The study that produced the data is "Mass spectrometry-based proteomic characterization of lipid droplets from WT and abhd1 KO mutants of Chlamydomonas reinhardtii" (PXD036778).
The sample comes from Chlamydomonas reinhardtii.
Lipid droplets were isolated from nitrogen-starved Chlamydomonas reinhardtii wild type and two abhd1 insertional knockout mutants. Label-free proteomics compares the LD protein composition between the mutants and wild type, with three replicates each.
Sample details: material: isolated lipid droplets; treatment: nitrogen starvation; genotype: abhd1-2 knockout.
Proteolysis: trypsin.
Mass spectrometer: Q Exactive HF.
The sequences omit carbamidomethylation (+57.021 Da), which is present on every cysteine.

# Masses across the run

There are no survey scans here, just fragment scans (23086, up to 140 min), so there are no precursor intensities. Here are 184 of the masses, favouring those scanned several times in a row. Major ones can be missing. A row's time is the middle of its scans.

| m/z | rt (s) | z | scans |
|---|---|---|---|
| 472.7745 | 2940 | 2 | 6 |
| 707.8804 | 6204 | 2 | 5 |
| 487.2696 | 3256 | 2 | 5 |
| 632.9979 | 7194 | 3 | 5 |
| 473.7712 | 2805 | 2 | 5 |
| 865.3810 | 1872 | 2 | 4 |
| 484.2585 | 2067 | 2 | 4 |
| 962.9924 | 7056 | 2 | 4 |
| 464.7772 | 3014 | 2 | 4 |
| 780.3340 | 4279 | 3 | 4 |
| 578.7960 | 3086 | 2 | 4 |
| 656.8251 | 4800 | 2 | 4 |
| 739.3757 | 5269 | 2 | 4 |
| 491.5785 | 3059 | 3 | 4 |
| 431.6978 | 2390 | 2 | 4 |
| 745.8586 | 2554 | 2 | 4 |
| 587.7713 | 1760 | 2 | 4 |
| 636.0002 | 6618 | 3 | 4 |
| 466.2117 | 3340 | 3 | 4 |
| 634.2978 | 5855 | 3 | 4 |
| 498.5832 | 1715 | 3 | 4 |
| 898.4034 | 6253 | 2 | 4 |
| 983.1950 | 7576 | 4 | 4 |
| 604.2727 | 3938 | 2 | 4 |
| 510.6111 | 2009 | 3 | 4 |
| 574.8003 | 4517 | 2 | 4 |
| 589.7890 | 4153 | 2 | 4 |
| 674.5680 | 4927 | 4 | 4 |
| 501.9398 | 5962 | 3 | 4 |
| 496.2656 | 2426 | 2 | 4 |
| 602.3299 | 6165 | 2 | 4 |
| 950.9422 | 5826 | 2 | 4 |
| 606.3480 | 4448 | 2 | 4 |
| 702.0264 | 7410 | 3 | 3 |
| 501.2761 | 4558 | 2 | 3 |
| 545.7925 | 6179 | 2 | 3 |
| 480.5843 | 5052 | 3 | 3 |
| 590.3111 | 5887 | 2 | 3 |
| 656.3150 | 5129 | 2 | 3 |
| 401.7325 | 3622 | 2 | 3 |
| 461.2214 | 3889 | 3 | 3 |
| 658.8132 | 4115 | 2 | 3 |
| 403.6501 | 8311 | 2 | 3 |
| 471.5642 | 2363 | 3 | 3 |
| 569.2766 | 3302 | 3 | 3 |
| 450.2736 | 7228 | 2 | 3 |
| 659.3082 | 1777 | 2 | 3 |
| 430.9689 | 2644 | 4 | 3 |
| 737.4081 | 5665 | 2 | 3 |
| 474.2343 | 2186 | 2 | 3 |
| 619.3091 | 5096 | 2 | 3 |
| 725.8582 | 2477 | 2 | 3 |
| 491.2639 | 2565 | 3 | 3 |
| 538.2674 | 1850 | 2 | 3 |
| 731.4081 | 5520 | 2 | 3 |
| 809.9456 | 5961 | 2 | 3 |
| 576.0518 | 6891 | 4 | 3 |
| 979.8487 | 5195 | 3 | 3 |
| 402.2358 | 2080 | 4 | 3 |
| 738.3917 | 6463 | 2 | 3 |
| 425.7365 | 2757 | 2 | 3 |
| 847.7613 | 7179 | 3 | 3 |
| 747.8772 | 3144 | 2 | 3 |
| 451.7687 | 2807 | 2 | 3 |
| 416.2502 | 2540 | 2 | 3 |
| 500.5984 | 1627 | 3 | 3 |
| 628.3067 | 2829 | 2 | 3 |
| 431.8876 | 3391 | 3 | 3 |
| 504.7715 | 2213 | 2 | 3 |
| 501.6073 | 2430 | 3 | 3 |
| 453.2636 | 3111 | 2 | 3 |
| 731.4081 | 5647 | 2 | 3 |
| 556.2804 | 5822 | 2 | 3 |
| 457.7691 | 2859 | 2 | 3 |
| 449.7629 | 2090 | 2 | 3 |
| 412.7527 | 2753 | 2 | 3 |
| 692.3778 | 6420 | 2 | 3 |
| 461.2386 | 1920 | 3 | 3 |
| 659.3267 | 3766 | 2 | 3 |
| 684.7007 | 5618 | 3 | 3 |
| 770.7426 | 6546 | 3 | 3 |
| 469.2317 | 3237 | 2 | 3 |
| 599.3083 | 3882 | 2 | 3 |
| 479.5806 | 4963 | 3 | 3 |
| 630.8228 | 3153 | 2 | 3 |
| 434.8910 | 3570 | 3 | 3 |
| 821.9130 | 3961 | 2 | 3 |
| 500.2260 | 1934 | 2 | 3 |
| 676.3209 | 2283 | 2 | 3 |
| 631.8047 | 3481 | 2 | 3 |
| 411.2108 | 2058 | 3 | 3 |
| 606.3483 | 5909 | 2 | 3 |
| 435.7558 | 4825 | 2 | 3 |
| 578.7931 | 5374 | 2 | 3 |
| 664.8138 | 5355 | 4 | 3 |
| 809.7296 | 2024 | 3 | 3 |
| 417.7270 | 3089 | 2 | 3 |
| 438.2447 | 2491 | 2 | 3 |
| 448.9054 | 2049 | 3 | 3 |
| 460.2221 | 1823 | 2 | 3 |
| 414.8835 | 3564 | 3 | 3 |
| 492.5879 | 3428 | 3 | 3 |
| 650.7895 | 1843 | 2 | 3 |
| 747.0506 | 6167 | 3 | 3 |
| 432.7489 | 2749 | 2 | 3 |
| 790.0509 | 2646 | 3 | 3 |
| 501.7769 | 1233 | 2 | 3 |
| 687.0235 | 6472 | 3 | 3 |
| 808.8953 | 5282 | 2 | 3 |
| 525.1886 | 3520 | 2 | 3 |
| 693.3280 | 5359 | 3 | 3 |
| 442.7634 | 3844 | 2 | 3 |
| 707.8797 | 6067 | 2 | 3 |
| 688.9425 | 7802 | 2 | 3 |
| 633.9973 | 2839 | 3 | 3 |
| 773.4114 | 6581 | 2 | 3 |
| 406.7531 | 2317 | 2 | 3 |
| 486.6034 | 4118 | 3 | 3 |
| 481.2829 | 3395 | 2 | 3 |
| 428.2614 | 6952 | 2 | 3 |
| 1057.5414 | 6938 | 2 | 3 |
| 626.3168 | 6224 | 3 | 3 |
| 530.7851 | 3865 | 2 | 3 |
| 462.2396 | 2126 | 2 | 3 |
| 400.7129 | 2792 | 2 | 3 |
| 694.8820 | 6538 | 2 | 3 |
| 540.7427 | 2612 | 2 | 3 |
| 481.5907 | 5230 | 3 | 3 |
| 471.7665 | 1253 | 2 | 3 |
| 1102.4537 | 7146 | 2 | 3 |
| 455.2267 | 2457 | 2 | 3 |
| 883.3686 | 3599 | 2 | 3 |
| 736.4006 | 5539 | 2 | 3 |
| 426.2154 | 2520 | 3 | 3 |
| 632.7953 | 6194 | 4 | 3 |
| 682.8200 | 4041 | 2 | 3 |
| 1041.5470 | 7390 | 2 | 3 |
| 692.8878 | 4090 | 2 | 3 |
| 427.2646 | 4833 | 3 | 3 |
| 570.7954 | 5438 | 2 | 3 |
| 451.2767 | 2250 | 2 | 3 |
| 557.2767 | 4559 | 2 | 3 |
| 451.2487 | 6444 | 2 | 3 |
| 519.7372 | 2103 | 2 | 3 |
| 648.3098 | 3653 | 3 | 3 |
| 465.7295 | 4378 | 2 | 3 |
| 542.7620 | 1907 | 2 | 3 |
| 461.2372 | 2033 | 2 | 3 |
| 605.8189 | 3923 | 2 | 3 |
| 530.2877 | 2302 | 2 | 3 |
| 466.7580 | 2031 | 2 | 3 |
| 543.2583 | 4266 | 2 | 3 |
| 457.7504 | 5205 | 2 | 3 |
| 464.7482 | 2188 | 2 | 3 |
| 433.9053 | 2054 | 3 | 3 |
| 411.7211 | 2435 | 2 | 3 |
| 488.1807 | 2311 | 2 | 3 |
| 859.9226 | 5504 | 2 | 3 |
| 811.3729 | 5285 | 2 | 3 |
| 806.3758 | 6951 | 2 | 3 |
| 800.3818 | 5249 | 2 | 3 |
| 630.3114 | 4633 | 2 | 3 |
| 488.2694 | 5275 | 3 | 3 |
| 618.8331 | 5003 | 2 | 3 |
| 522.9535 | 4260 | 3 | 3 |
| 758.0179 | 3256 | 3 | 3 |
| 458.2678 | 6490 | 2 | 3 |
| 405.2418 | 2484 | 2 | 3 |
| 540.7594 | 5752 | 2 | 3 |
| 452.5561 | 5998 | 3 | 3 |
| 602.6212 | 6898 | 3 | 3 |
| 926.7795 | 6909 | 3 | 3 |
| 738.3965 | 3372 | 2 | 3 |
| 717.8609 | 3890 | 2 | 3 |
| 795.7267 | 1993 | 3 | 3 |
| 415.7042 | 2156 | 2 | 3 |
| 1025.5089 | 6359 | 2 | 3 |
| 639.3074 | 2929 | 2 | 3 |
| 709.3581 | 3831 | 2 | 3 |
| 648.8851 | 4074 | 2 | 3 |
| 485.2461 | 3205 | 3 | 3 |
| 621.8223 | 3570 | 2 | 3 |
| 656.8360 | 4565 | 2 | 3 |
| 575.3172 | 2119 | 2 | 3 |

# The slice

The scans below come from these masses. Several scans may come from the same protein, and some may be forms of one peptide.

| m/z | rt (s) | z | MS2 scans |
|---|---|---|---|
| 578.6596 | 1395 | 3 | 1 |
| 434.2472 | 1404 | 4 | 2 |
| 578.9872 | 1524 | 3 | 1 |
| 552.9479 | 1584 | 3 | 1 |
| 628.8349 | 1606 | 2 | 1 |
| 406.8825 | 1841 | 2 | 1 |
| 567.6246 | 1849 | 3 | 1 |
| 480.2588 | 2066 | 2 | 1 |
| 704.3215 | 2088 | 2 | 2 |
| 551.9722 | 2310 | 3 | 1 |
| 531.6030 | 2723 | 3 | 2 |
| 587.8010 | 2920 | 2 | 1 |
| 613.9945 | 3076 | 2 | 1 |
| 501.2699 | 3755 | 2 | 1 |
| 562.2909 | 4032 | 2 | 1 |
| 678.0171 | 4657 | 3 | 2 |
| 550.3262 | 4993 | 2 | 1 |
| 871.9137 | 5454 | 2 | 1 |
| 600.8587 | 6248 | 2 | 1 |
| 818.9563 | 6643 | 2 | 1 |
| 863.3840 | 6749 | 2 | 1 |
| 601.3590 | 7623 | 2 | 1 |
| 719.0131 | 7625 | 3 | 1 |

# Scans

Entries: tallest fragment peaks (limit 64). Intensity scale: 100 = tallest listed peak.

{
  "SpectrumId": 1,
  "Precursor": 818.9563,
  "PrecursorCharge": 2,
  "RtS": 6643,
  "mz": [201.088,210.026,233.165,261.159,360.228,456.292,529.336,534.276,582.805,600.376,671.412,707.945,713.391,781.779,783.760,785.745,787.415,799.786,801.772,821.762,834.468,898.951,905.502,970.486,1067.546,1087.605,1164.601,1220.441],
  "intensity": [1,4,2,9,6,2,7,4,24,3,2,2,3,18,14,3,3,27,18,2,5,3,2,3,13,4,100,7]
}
Candidate sequences:
* IFVLPPAGEGAEPLAR (confidence 90%)
Explained peaks:
ion	m/z
y12	1164.601
y12^2	582.805
y11	1067.546
b2	261.159
b3	360.228
y11^2	534.276
y7	713.391
y10	970.486
y4	456.292
a2	233.165
int(AE)	201.088

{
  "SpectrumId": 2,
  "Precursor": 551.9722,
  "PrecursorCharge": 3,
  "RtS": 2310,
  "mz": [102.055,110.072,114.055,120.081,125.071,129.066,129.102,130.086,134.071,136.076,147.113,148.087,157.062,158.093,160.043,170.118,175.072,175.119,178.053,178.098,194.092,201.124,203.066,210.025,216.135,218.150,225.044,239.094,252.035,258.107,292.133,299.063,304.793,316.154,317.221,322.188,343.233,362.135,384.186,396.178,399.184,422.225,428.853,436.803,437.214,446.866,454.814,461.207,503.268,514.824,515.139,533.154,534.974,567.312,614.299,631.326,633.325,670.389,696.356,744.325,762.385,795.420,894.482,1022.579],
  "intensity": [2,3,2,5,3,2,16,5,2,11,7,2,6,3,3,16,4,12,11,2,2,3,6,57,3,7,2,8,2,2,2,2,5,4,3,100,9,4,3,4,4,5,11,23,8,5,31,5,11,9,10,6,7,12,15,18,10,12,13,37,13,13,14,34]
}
Candidate sequences:
* SDLTSKKVVEYSVAK (confidence 99%)
Explained peaks:
ion	m/z
y9	1022.579
y1-H2O	129.102
y8	894.482
y7	795.420
y6	696.356
y5	567.312
Y immonium	136.076
y1	147.113
y2	218.150
b2	203.066
y1-NH3	130.086
a2	175.072
b3	316.154
b4-H2O	399.184
y2-NH3	201.124
y3	317.221
E immonium	102.055

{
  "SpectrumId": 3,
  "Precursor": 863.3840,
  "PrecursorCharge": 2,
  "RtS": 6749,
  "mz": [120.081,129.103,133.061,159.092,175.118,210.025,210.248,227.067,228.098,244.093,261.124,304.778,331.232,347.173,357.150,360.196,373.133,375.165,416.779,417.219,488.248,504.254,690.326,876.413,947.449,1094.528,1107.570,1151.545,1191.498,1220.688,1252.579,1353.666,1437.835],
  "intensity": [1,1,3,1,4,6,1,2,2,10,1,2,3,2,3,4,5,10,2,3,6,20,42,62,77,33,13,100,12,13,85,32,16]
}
Candidate sequences:
* DQETTGFAWWSGNAR (confidence 99%)
Explained peaks:
ion	m/z
y10	1151.545
y11	1252.579
y8	947.449
y7	876.413
y6	690.326
y9	1094.528
y5	504.254
b2	244.093
b3	373.133
y3	360.196
y1	175.118
y4	417.219
b2-NH3	227.067
F immonium	120.081
W immonium	159.092

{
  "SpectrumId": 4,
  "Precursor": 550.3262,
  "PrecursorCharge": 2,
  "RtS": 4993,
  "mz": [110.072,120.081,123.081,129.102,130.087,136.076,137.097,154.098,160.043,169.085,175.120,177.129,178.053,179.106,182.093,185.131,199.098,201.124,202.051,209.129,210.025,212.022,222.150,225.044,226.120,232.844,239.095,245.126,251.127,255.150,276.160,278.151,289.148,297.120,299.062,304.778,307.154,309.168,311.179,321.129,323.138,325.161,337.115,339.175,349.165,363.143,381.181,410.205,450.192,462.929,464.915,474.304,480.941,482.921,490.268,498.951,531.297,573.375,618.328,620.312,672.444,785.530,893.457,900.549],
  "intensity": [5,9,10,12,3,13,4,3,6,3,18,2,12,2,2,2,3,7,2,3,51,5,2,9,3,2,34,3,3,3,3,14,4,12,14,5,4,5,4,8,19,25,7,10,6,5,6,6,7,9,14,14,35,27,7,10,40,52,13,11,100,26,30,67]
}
Candidate sequences:
* QADIVVVLSR (confidence 99%)
Explained peaks:
ion	m/z
y6	672.444
y8	900.549
y5	573.375
y7	785.530
y1	175.120
y4	474.304
b3-H2O	297.120
b4-H2O	410.205
y2-NH3	245.126
b2-H2O	182.093

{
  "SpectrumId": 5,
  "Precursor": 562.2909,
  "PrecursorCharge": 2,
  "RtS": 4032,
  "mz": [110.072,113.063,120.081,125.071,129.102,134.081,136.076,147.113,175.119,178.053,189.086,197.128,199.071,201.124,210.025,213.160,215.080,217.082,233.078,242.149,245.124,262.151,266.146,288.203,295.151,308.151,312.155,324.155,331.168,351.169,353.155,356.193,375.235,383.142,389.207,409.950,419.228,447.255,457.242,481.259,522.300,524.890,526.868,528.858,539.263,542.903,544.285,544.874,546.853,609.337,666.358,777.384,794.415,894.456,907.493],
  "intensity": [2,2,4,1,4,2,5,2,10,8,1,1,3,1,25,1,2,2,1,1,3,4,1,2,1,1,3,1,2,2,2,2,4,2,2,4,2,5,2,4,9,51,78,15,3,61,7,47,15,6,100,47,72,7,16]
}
Candidate sequences:
* ESLQGSFLSR (confidence 99%)
Explained peaks:
ion	m/z
y6	666.358
y7	794.415
y7-NH3	777.384
y8	907.493
y1	175.119
y4	522.300
y5	609.337
y3	375.235
y2	262.151
F immonium	120.081
b2-H2O	199.071
y2-NH3	245.124
b3-H2O	312.155
b2	217.082
int(LQ)	242.149
int(SL)	201.124
a2	189.086

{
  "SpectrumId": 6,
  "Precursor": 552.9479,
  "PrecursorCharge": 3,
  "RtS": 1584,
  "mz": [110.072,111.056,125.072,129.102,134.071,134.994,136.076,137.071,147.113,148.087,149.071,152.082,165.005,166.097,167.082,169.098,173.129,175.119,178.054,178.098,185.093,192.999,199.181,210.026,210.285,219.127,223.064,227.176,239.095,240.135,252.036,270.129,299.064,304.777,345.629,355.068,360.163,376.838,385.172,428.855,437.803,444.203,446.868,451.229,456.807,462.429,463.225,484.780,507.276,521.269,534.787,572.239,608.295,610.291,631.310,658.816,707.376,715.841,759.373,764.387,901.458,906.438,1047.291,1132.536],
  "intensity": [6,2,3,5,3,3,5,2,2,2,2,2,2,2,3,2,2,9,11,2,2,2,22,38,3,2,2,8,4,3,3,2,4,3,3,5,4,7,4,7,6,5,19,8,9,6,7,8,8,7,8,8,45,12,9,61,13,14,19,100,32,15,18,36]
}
Candidate sequences:
* IINPSGSSHGVSSTTGR (confidence 99%)
Explained peaks:
ion	m/z
y8	764.387
y14^2	658.816
y6	608.295
y12	1132.536
y9	901.458
a2	199.181
y15^2	715.841
y7	707.376
y13^2	610.291
y1	175.119
y9^2	451.229
b2	227.176
y5	521.269
H immonium	110.072
int(PS-H2O)	167.082
int(PS)	185.093

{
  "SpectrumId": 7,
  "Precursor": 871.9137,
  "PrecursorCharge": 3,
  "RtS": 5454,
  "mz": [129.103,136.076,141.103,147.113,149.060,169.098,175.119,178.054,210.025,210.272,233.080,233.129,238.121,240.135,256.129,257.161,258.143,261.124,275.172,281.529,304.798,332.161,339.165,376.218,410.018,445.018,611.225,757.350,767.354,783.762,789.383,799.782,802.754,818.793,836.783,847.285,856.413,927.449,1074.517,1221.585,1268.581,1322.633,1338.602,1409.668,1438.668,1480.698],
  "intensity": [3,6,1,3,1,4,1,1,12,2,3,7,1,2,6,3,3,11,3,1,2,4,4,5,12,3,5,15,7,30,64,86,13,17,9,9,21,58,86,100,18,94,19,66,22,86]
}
Candidate sequences: no confident match

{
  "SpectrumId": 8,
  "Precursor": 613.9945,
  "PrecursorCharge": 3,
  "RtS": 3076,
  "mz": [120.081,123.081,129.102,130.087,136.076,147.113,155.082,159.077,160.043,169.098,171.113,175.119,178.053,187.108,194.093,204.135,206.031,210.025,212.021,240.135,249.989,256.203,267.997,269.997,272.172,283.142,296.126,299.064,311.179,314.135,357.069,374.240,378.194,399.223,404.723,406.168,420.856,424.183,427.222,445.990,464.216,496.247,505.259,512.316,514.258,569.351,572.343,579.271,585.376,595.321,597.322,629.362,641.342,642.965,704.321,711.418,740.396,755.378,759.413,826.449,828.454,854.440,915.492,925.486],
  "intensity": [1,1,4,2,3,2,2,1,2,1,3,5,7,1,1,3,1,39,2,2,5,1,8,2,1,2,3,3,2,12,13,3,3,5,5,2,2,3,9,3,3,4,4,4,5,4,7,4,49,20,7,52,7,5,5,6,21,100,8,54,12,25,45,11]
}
Candidate sequences:
* DQRLGANVASAQGPTGLGK (confidence 99%)
Explained peaks:
ion	m/z
b7	755.378
a8	826.449
y7	629.362
y10	915.492
b8	854.440
y8-NH3	740.396
y9	828.454
b9	925.486
b6	641.342
y6	572.343
b4-NH3	496.247
y1-H2O	129.102
int(LG)	171.113
y4	374.240
y2	204.135
b7^2	378.194
y1	147.113
int(GP)	155.082
int(QGP)	283.142
y1-NH3	130.087
y2-NH3	187.108
int(AS)	159.077

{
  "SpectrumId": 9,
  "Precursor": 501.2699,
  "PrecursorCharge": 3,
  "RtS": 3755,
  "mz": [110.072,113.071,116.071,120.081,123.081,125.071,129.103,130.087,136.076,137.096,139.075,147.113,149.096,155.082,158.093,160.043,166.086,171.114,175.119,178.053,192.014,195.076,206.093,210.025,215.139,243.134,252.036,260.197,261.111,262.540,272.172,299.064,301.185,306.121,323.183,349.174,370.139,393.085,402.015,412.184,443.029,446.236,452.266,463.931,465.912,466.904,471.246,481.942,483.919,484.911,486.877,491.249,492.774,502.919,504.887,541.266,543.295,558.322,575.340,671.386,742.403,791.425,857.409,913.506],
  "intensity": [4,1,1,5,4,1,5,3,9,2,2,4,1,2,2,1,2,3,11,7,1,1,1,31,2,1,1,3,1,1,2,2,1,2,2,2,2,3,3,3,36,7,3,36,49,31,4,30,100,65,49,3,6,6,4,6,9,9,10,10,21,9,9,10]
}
Candidate sequences:
* AVVM[+15.9949]ATNQLHFVR (confidence 90%)
Explained peaks:
ion	m/z
y1	175.119
y5	671.386
y7	913.506
y4	558.322
y9^2	543.295
b10^2	541.266
F immonium	120.081
H immonium	110.072
b2	171.114
y1-NH3	158.093

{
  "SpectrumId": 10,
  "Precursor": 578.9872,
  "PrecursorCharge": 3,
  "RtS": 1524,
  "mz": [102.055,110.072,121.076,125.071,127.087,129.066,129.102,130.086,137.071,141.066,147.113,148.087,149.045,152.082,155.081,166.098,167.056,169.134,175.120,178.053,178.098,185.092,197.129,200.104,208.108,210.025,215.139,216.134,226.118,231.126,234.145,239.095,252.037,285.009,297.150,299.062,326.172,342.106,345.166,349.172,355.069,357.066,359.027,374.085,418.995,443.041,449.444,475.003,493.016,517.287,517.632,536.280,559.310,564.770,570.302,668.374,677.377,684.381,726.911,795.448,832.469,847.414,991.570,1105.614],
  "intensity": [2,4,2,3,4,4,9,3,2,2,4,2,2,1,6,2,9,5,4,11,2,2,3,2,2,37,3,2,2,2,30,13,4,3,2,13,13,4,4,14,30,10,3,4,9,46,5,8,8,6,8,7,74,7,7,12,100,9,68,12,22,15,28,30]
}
Candidate sequences:
* AGGPVVRPQEGKPIN[+0.9840]SK (confidence 99%)
Explained peaks:
ion	m/z
y12^2	677.377
y5	559.310
y13^2	726.911
y2	234.145
y16^2	832.469
y3	349.172
int(PIN[+0.9840])	326.172
y12-H2O^2	668.374
y1-H2O	129.102
int(GP)	155.081
int(PV-CO)	169.134
int(GP-CO)	127.087
b2	129.066
y1	147.113
y1-NH3	130.086
int(PV)	197.129
y2-H2O	216.134
E immonium	102.055
int(PQ)	226.118

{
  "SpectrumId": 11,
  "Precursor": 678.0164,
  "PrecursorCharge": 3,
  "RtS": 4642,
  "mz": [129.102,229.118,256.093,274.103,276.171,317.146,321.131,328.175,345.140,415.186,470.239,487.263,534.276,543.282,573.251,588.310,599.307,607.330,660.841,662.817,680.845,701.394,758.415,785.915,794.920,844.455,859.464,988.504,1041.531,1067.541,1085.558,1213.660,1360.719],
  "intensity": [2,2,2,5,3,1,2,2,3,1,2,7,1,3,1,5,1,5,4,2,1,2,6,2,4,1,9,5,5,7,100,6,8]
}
Candidate sequences:
* ASDAVEVFKPETGLTPTNR (confidence 99%)
Explained peaks:
ion	m/z
y10	1085.558
y8	859.464
y12	1360.719
y10-H2O	1067.541
y4	487.263
y11	1213.660
y7	758.415
y9	988.504
y5	588.310
b3	274.103
y11^2	607.330
y14^2	794.920
b4	345.140
int(FK)	276.171
y10^2	543.282
y14-H2O^2	785.915
b3-H2O	256.093
int(VE)	229.118
y6	701.394
y4-NH3	470.239
int(DAVE)	415.186
b6	573.251
a4	317.146
int(PETGLT)	599.307
y15^2	844.455
y10-H2O^2	534.276

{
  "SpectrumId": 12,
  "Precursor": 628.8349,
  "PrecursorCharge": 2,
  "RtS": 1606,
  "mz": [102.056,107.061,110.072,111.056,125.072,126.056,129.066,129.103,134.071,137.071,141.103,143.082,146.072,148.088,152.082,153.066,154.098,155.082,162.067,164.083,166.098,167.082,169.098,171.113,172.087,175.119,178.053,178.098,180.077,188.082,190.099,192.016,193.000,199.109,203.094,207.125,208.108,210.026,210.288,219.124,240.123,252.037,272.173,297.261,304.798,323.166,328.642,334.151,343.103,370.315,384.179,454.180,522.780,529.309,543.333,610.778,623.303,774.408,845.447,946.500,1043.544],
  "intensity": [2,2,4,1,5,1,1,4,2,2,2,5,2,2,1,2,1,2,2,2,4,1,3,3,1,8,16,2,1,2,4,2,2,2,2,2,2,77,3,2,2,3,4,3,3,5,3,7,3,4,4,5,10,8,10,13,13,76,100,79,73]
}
Candidate sequences:
* AAAPTAGSTGTVPR (confidence 99%)
Explained peaks:
ion	m/z
y9	845.447
y10	946.500
y8	774.408
y11	1043.544
y1	175.119
y5	529.309
b2-H2O	125.072
b2	143.082
y2	272.173
int(AP)	169.098
int(PT-CO)	171.113
int(PT)	199.109
int(AP-CO)	141.103
int(AG)	129.066

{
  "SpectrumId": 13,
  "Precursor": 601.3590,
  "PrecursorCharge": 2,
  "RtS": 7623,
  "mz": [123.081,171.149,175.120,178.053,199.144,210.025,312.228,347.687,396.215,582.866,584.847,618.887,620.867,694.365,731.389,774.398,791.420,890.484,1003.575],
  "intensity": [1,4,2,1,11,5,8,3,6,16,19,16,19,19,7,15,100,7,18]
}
Candidate sequences:
* VVLVPPFFQR (confidence 99%)
Explained peaks:
ion	m/z
y6	791.420
y5	694.365
y8	1003.575
y6-NH3	774.398
b2	199.144
b3	312.228
y7	890.484
y6^2	396.215
a2	171.149
y5^2	347.687
y1	175.120

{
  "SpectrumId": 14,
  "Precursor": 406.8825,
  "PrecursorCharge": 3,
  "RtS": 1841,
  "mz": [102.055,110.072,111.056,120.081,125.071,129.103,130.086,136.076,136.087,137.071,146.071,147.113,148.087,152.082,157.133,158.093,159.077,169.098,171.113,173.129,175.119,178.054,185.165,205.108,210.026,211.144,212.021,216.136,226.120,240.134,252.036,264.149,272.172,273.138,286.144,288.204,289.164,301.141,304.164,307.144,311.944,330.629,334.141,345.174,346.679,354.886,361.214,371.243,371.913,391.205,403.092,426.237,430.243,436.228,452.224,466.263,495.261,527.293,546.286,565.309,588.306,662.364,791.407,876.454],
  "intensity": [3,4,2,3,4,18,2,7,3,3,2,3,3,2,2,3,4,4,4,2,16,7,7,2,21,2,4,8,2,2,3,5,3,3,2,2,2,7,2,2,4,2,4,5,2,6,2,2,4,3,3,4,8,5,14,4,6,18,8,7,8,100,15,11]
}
Candidate sequences:
* TGALSKDLEER (confidence 90%)
Explained peaks:
ion	m/z
y1	175.119
y7	876.454
y4	546.286
y8^2	495.261
b2	159.077
y1-NH3	158.093
E immonium	102.055
y2	304.164

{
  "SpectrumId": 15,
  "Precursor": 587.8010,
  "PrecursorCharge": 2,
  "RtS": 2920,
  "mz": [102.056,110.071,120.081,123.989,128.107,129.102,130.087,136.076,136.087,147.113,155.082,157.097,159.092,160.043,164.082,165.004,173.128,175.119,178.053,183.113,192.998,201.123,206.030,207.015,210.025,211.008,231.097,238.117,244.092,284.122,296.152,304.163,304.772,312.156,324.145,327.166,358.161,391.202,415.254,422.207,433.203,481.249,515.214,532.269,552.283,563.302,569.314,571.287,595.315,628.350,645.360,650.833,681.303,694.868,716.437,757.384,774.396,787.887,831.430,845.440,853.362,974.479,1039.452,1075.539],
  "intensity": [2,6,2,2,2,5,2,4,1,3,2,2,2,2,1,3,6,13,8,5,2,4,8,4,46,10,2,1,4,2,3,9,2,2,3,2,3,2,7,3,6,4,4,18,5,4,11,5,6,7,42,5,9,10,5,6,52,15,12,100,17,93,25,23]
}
Candidate sequences:
* VTEAELVEER (confidence 99%)
Explained peaks:
ion	m/z
y7	845.440
y8	974.479
y6	774.396
y5	645.360
y9	1075.539
y4	532.269
y1	175.119
y2	304.163
y3	433.203
a2	173.128
y6-NH3	757.384
b2-H2O	183.113
b2	201.123
int(VEE)	358.161
b3-H2O	312.156
int(TE)	231.097
E immonium	102.056

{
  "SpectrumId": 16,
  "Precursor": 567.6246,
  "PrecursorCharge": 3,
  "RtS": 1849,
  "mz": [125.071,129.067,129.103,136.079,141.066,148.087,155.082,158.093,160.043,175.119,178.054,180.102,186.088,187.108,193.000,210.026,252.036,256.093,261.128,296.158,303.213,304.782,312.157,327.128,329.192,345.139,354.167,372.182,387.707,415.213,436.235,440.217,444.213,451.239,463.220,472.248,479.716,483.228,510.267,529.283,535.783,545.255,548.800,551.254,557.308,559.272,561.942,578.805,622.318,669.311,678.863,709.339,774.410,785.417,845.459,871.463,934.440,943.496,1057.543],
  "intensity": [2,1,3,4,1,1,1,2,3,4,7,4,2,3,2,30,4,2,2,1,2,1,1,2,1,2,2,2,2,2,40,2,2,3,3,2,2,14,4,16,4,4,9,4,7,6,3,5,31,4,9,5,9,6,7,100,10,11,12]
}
Candidate sequences:
* AGSELSVNASANAPEKR (confidence 99%)
Explained peaks:
ion	m/z
y12^2	622.318
y10^2	529.283
y10	1057.543
y9	943.496
y13^2	678.863
y7	785.417
y11^2	578.805
y1	175.119
b6	545.255
precursor-NH3^3	561.942
y2	303.213
y9^2	472.248
b5-H2O	440.217
y1-NH3	158.093
b4	345.139
b4-H2O	327.128
b2	129.067

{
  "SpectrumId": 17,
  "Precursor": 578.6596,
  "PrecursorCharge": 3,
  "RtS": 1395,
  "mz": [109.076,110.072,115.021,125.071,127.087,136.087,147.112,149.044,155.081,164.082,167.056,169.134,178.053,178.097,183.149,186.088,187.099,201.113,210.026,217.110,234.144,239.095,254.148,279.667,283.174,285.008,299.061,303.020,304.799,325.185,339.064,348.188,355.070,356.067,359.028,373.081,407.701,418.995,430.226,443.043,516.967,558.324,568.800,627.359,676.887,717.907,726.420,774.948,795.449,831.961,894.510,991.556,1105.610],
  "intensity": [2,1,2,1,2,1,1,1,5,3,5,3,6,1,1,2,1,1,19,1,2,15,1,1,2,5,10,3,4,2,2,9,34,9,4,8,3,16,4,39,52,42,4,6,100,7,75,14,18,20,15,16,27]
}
Relative to scan 10, this peptide measures about 0.98 Da lighter. Shared peaks include scan 10's y1 and y2. Moved by the same mass, divided by the ion's charge: scan 10's y3 to 348.188, y5 to 558.324, y12^2 to 676.887, y13^2 to 726.420, y16^2 to 831.961.
Candidate sequences:
* AGGPVVRPQEGKPINSK (confidence 99%)
Explained peaks:
ion	m/z
y12^2	676.887
y13^2	726.420
y14^3	516.967
y5	558.324
y16^2	831.961
y14^2	774.948
y3	348.188
y13-NH3^2	717.907
y11^2	627.359
int(GP)	155.081
y2	234.144
int(GP-CO)	127.087
b3	186.088
int(GKP)	283.174
int(PIN)	325.185
int(GPV)	254.148
y5^2	279.667
y1	147.112

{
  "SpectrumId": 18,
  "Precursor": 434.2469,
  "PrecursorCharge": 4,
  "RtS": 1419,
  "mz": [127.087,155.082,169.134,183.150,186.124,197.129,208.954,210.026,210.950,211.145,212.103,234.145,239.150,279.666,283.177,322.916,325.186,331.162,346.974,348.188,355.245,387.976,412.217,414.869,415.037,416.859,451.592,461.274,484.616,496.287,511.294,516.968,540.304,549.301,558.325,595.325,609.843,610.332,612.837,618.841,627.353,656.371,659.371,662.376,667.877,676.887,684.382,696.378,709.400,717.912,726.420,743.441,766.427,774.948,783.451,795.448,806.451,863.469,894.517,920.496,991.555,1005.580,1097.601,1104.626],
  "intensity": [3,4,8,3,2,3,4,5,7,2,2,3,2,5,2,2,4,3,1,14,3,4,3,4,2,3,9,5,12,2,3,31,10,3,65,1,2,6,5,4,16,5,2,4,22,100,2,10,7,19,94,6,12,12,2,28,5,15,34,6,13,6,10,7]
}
The same neutral mass as scan 17, at another charge and at about the same time. The peaks in common include scan 17's y3, y5, y5^2, y11^2, y12^2, y13^2, y14^2 and y14^3.
Candidate sequences:
* AGGPVVRPQEGKPINSK (confidence 99%)
Explained peaks:
ion	m/z
y12^2	676.887
y13^2	726.420
y5	558.325
y14^3	516.968
y12-H2O^2	667.877
y13-NH3^2	717.912
y11^2	627.353
y3	348.188
y13^3	484.616
y14^2	774.948
y14-NH3^2	766.427
y10	1097.601
y12^3	451.592
int(PV-CO)	169.134
y7	743.441
y4	461.274
y5^2	279.666
int(PIN)	325.186
y11-NH3^2	618.841
y14^4	387.976
int(GP)	155.082
int(EGKP)	412.217
y2	234.145
int(GP-CO)	127.087
int(PV)	197.129
y10^2	549.301
y3-NH3	331.162
int(PI-CO)	183.150
int(VVR)	355.245
int(GKP)	283.177
int(GGP)	212.103
int(GK)	186.124
int(PI)	211.145

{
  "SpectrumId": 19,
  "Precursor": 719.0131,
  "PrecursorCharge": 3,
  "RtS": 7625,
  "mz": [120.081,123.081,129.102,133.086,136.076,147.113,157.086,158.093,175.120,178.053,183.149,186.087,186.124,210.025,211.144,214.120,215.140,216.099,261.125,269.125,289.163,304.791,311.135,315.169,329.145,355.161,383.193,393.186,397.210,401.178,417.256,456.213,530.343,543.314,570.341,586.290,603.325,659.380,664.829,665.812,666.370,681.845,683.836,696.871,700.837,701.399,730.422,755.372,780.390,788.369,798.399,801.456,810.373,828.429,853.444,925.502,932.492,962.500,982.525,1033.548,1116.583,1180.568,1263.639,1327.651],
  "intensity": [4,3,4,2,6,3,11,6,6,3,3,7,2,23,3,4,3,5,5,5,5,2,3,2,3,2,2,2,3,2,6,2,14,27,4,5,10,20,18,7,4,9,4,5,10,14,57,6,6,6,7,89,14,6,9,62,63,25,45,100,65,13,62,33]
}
Candidate sequences:
* NATNVEQAFM[+15.9949]TMAAEIKNR (confidence 99%)
Explained peaks:
ion	m/z
y9	1033.548
y7	801.456
y10-CH4SO	1116.583
y8	932.492
y6	730.422
y11	1327.651
y5	659.380
b8-H2O	810.373
y4	530.343
y10	1180.568
b2	186.087
y13-NH3^2	755.372
y3	417.256
y1	175.120
a2	158.093
b3-H2O	269.125
int(TN)	216.099
y2	289.163
F immonium	120.081
int(NV)	214.120
int(EQA-H2O)	311.135
int(EQA)	329.145
int(NV-CO)	186.124
int(TNV)	315.169
b4	401.178

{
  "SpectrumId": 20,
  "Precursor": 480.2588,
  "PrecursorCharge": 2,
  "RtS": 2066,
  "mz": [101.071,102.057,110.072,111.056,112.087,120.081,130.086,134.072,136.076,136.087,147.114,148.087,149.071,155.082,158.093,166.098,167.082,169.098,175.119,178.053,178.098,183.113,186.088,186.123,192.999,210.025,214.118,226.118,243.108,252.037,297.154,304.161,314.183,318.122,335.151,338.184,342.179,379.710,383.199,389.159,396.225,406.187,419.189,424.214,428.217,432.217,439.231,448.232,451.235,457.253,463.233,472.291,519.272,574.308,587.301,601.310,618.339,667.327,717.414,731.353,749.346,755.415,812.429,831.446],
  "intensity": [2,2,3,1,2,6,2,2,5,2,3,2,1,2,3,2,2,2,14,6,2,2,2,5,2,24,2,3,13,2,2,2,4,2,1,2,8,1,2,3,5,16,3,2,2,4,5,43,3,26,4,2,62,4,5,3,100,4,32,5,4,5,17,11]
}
Candidate sequences:
* GANVVLACR (confidence 99%)
Explained peaks:
ion	m/z
y5	618.339
y4	519.272
y6	717.414
y3	406.187
y1	175.119
b3	243.108
y7	831.446
b4	342.179
int(NV-CO)	186.123
a4	314.183
y5-NH3	601.310
y3-NH3	389.159
y1-NH3	158.093
int(NV)	214.118
b5-NH3	424.214
y2-NH3	318.122
int(AN)	186.088
R-NH3 immonium	112.087
a2	101.071
y2	335.151
b2-H2O	111.056

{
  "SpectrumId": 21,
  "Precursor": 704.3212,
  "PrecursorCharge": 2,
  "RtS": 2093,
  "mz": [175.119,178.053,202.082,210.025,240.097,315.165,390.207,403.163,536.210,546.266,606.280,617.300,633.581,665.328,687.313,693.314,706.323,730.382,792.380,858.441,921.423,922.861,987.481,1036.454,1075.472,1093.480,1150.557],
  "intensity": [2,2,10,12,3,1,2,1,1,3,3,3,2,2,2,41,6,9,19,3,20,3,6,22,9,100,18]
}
Candidate sequences:
* SNIGDEVSSESAGR (confidence 99%)
Explained peaks:
ion	m/z
y11	1093.480
y7	693.314
y10	1036.454
y9	921.423
y8	792.380
b2	202.082
y11-H2O	1075.472
y6	606.280
y1	175.119
y4	390.207
b3	315.165

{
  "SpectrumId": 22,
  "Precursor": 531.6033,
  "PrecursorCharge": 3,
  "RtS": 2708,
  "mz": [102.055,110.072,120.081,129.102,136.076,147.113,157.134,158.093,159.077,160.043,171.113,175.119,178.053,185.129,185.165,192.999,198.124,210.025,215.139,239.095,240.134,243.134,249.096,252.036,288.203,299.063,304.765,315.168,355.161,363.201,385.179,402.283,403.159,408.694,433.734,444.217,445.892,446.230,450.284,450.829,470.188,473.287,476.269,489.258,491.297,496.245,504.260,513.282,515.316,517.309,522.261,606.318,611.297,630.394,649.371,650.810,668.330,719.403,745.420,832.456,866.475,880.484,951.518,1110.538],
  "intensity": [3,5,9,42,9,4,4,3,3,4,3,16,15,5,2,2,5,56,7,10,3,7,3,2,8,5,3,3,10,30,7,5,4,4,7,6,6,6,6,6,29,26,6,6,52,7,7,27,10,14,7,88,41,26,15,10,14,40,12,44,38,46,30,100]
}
Candidate sequences:
* [+42.0106]-SKPQEDFLDKTSR (confidence 95%)
Explained peaks:
ion	m/z
y9	1110.538
y5	606.318
y4	491.297
y10-NH3^2	611.297
y6	719.403
y7	866.475
y3	363.201
int(PQED)	470.188
y4-H2O	473.287
y1	175.119
y11^2	668.330
b6-H2O^2	355.161
F immonium	120.081
y7^2	433.734
y11^3 isotope	446.230
y11^3	445.892
b2-H2O	240.134
y1-NH3	158.093
a1	102.055

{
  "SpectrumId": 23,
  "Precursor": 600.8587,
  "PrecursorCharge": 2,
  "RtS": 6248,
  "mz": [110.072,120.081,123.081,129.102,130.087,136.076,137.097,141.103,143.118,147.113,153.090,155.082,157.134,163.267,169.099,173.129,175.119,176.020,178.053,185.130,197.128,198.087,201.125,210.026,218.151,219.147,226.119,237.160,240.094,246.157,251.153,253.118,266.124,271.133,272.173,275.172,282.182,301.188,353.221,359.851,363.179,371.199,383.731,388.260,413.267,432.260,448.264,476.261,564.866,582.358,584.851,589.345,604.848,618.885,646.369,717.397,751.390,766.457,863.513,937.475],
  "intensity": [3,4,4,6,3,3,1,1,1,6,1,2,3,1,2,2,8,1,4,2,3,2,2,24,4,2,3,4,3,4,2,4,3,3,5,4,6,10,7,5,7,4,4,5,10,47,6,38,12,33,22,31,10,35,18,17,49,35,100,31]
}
Candidate sequences:
* [-17.0265]-QLIPGAHLIGAK (confidence 98%)
Explained peaks:
ion	m/z
y9	863.513
y9^2	432.260
int(PGAHL)	476.261
y8	766.457
int(PGAHLI)	589.345
int(PGAH)	363.179
y1-H2O	129.102
y1	147.113
y4	388.260
y8^2	383.731
y3	275.172
y2	218.151
a2	197.128
int(PGA)	226.119
int(GAH)	266.124
H immonium	110.072
y1-NH3	130.087
y2-NH3	201.125

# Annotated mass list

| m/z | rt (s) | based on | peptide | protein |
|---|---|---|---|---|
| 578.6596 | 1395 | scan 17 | AGGPVVRPQEGKPINSK | YPTC1 |
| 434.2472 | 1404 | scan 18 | AGGPVVRPQEGKPINSK | YPTC1 |
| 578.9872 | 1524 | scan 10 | AGGPVVRPQEGKPIN[+0.9840]SK | YPTC1 |
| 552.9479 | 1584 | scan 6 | IINPSGSSHGVSSTTGR | Protein kinase domain-containing protein (A0A2K3DA80) |
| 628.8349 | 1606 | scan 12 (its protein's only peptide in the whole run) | AAAPTAGSTGTVPR | non-specific serine/threonine protein kinase (A0A2K3DFR1) (rests on one peptide) |
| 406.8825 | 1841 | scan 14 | TGALSKDLEER | Peroxisomal biogenesis factor 11 (A0A2K3D6X8) |
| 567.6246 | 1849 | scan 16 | AGSELSVNASANAPEKR | Protein kinase domain-containing protein (A0A2K3DA80) |
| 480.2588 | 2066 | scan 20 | GANVVLACR | Uncharacterized protein (A0A2K3D8N5) |
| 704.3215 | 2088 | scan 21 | SNIGDEVSSESAGR | P-type ATPase A domain-containing protein (A0A2K3CRZ5) |
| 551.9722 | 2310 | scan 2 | SDLTSKKVVEYSVAK | YPTC1 |
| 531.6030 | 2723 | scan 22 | [+42.0106]-SKPQEDFLDKTSR | Peroxisomal biogenesis factor 11 (A0A2K3D6X8) |
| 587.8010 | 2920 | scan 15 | VTEAELVEER | Malate dehydrogenase (A0A2K3E3Q0) |
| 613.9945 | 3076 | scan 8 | DQRLGANVASAQGPTGLGK | psbC |
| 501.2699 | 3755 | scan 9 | AVVM[+15.9949]ATNQLHFVR | Uncharacterized protein (A0A2K3DUU4) |
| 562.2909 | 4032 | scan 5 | ESLQGSFLSR | Protein kinase domain-containing protein (A0A2K3DA80) |
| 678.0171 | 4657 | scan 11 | ASDAVEVFKPETGLTPTNR | risp |
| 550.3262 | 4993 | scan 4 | QADIVVVLSR | Uncharacterized protein (A0A2K3DUU4) |
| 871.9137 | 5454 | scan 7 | unknown | - |
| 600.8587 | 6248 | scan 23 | [-17.0265]-QLIPGAHLIGAK | DAGKc domain-containing protein (A0A2K3D4S3) |
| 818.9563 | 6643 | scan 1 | IFVLPPAGEGAEPLAR | DAGKc domain-containing protein (A0A2K3D4S3) |
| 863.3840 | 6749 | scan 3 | DQETTGFAWWSGNAR | psbC |
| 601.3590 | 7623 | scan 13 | VVLVPPFFQR | Uncharacterized protein (A0A2K3DG91) |
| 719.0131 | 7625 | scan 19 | NATNVEQAFM[+15.9949]TMAAEIKNR | YPTC1 |

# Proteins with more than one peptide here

- Scans 1 and 23: 2 peptides of DAGKc domain-containing protein (CHLRE_12g530550v5, A0A2K3D4S3). These scans cover residues 58-69 and 340-355 of its 592 residues.
- Scans 2, 10, 17, 18 and 19: 3 peptides of GTP-binding protein YPTC1 (YPTC1, Q39571). These scans cover residues 123-137, 154-172 and 182-198 of its 203 residues.
- Scans 3 and 8: 2 peptides of Photosystem II CP43 reaction center protein (psbC, P10898). These scans cover residues 15-29 and 309-327 of its 461 residues.
- Scans 4 and 9: 2 peptides of Uncharacterized protein (CHLRE_04g228650v5, A0A2K3DUU4). These scans cover residues 919-941 of its 1982 residues.
- Scans 5, 6 and 16: 3 peptides of Protein kinase domain-containing protein (CHLRE_10g436100v5, A0A2K3DA80). These scans cover residues 327-336, 580-596 and 738-754 of its 1071 residues.
- Scans 14 and 22: 2 peptides of Peroxisomal biogenesis factor 11 (CHLRE_12g540500v5, A0A2K3D6X8). These scans cover residues 2-14 and 111-121 of its 237 residues.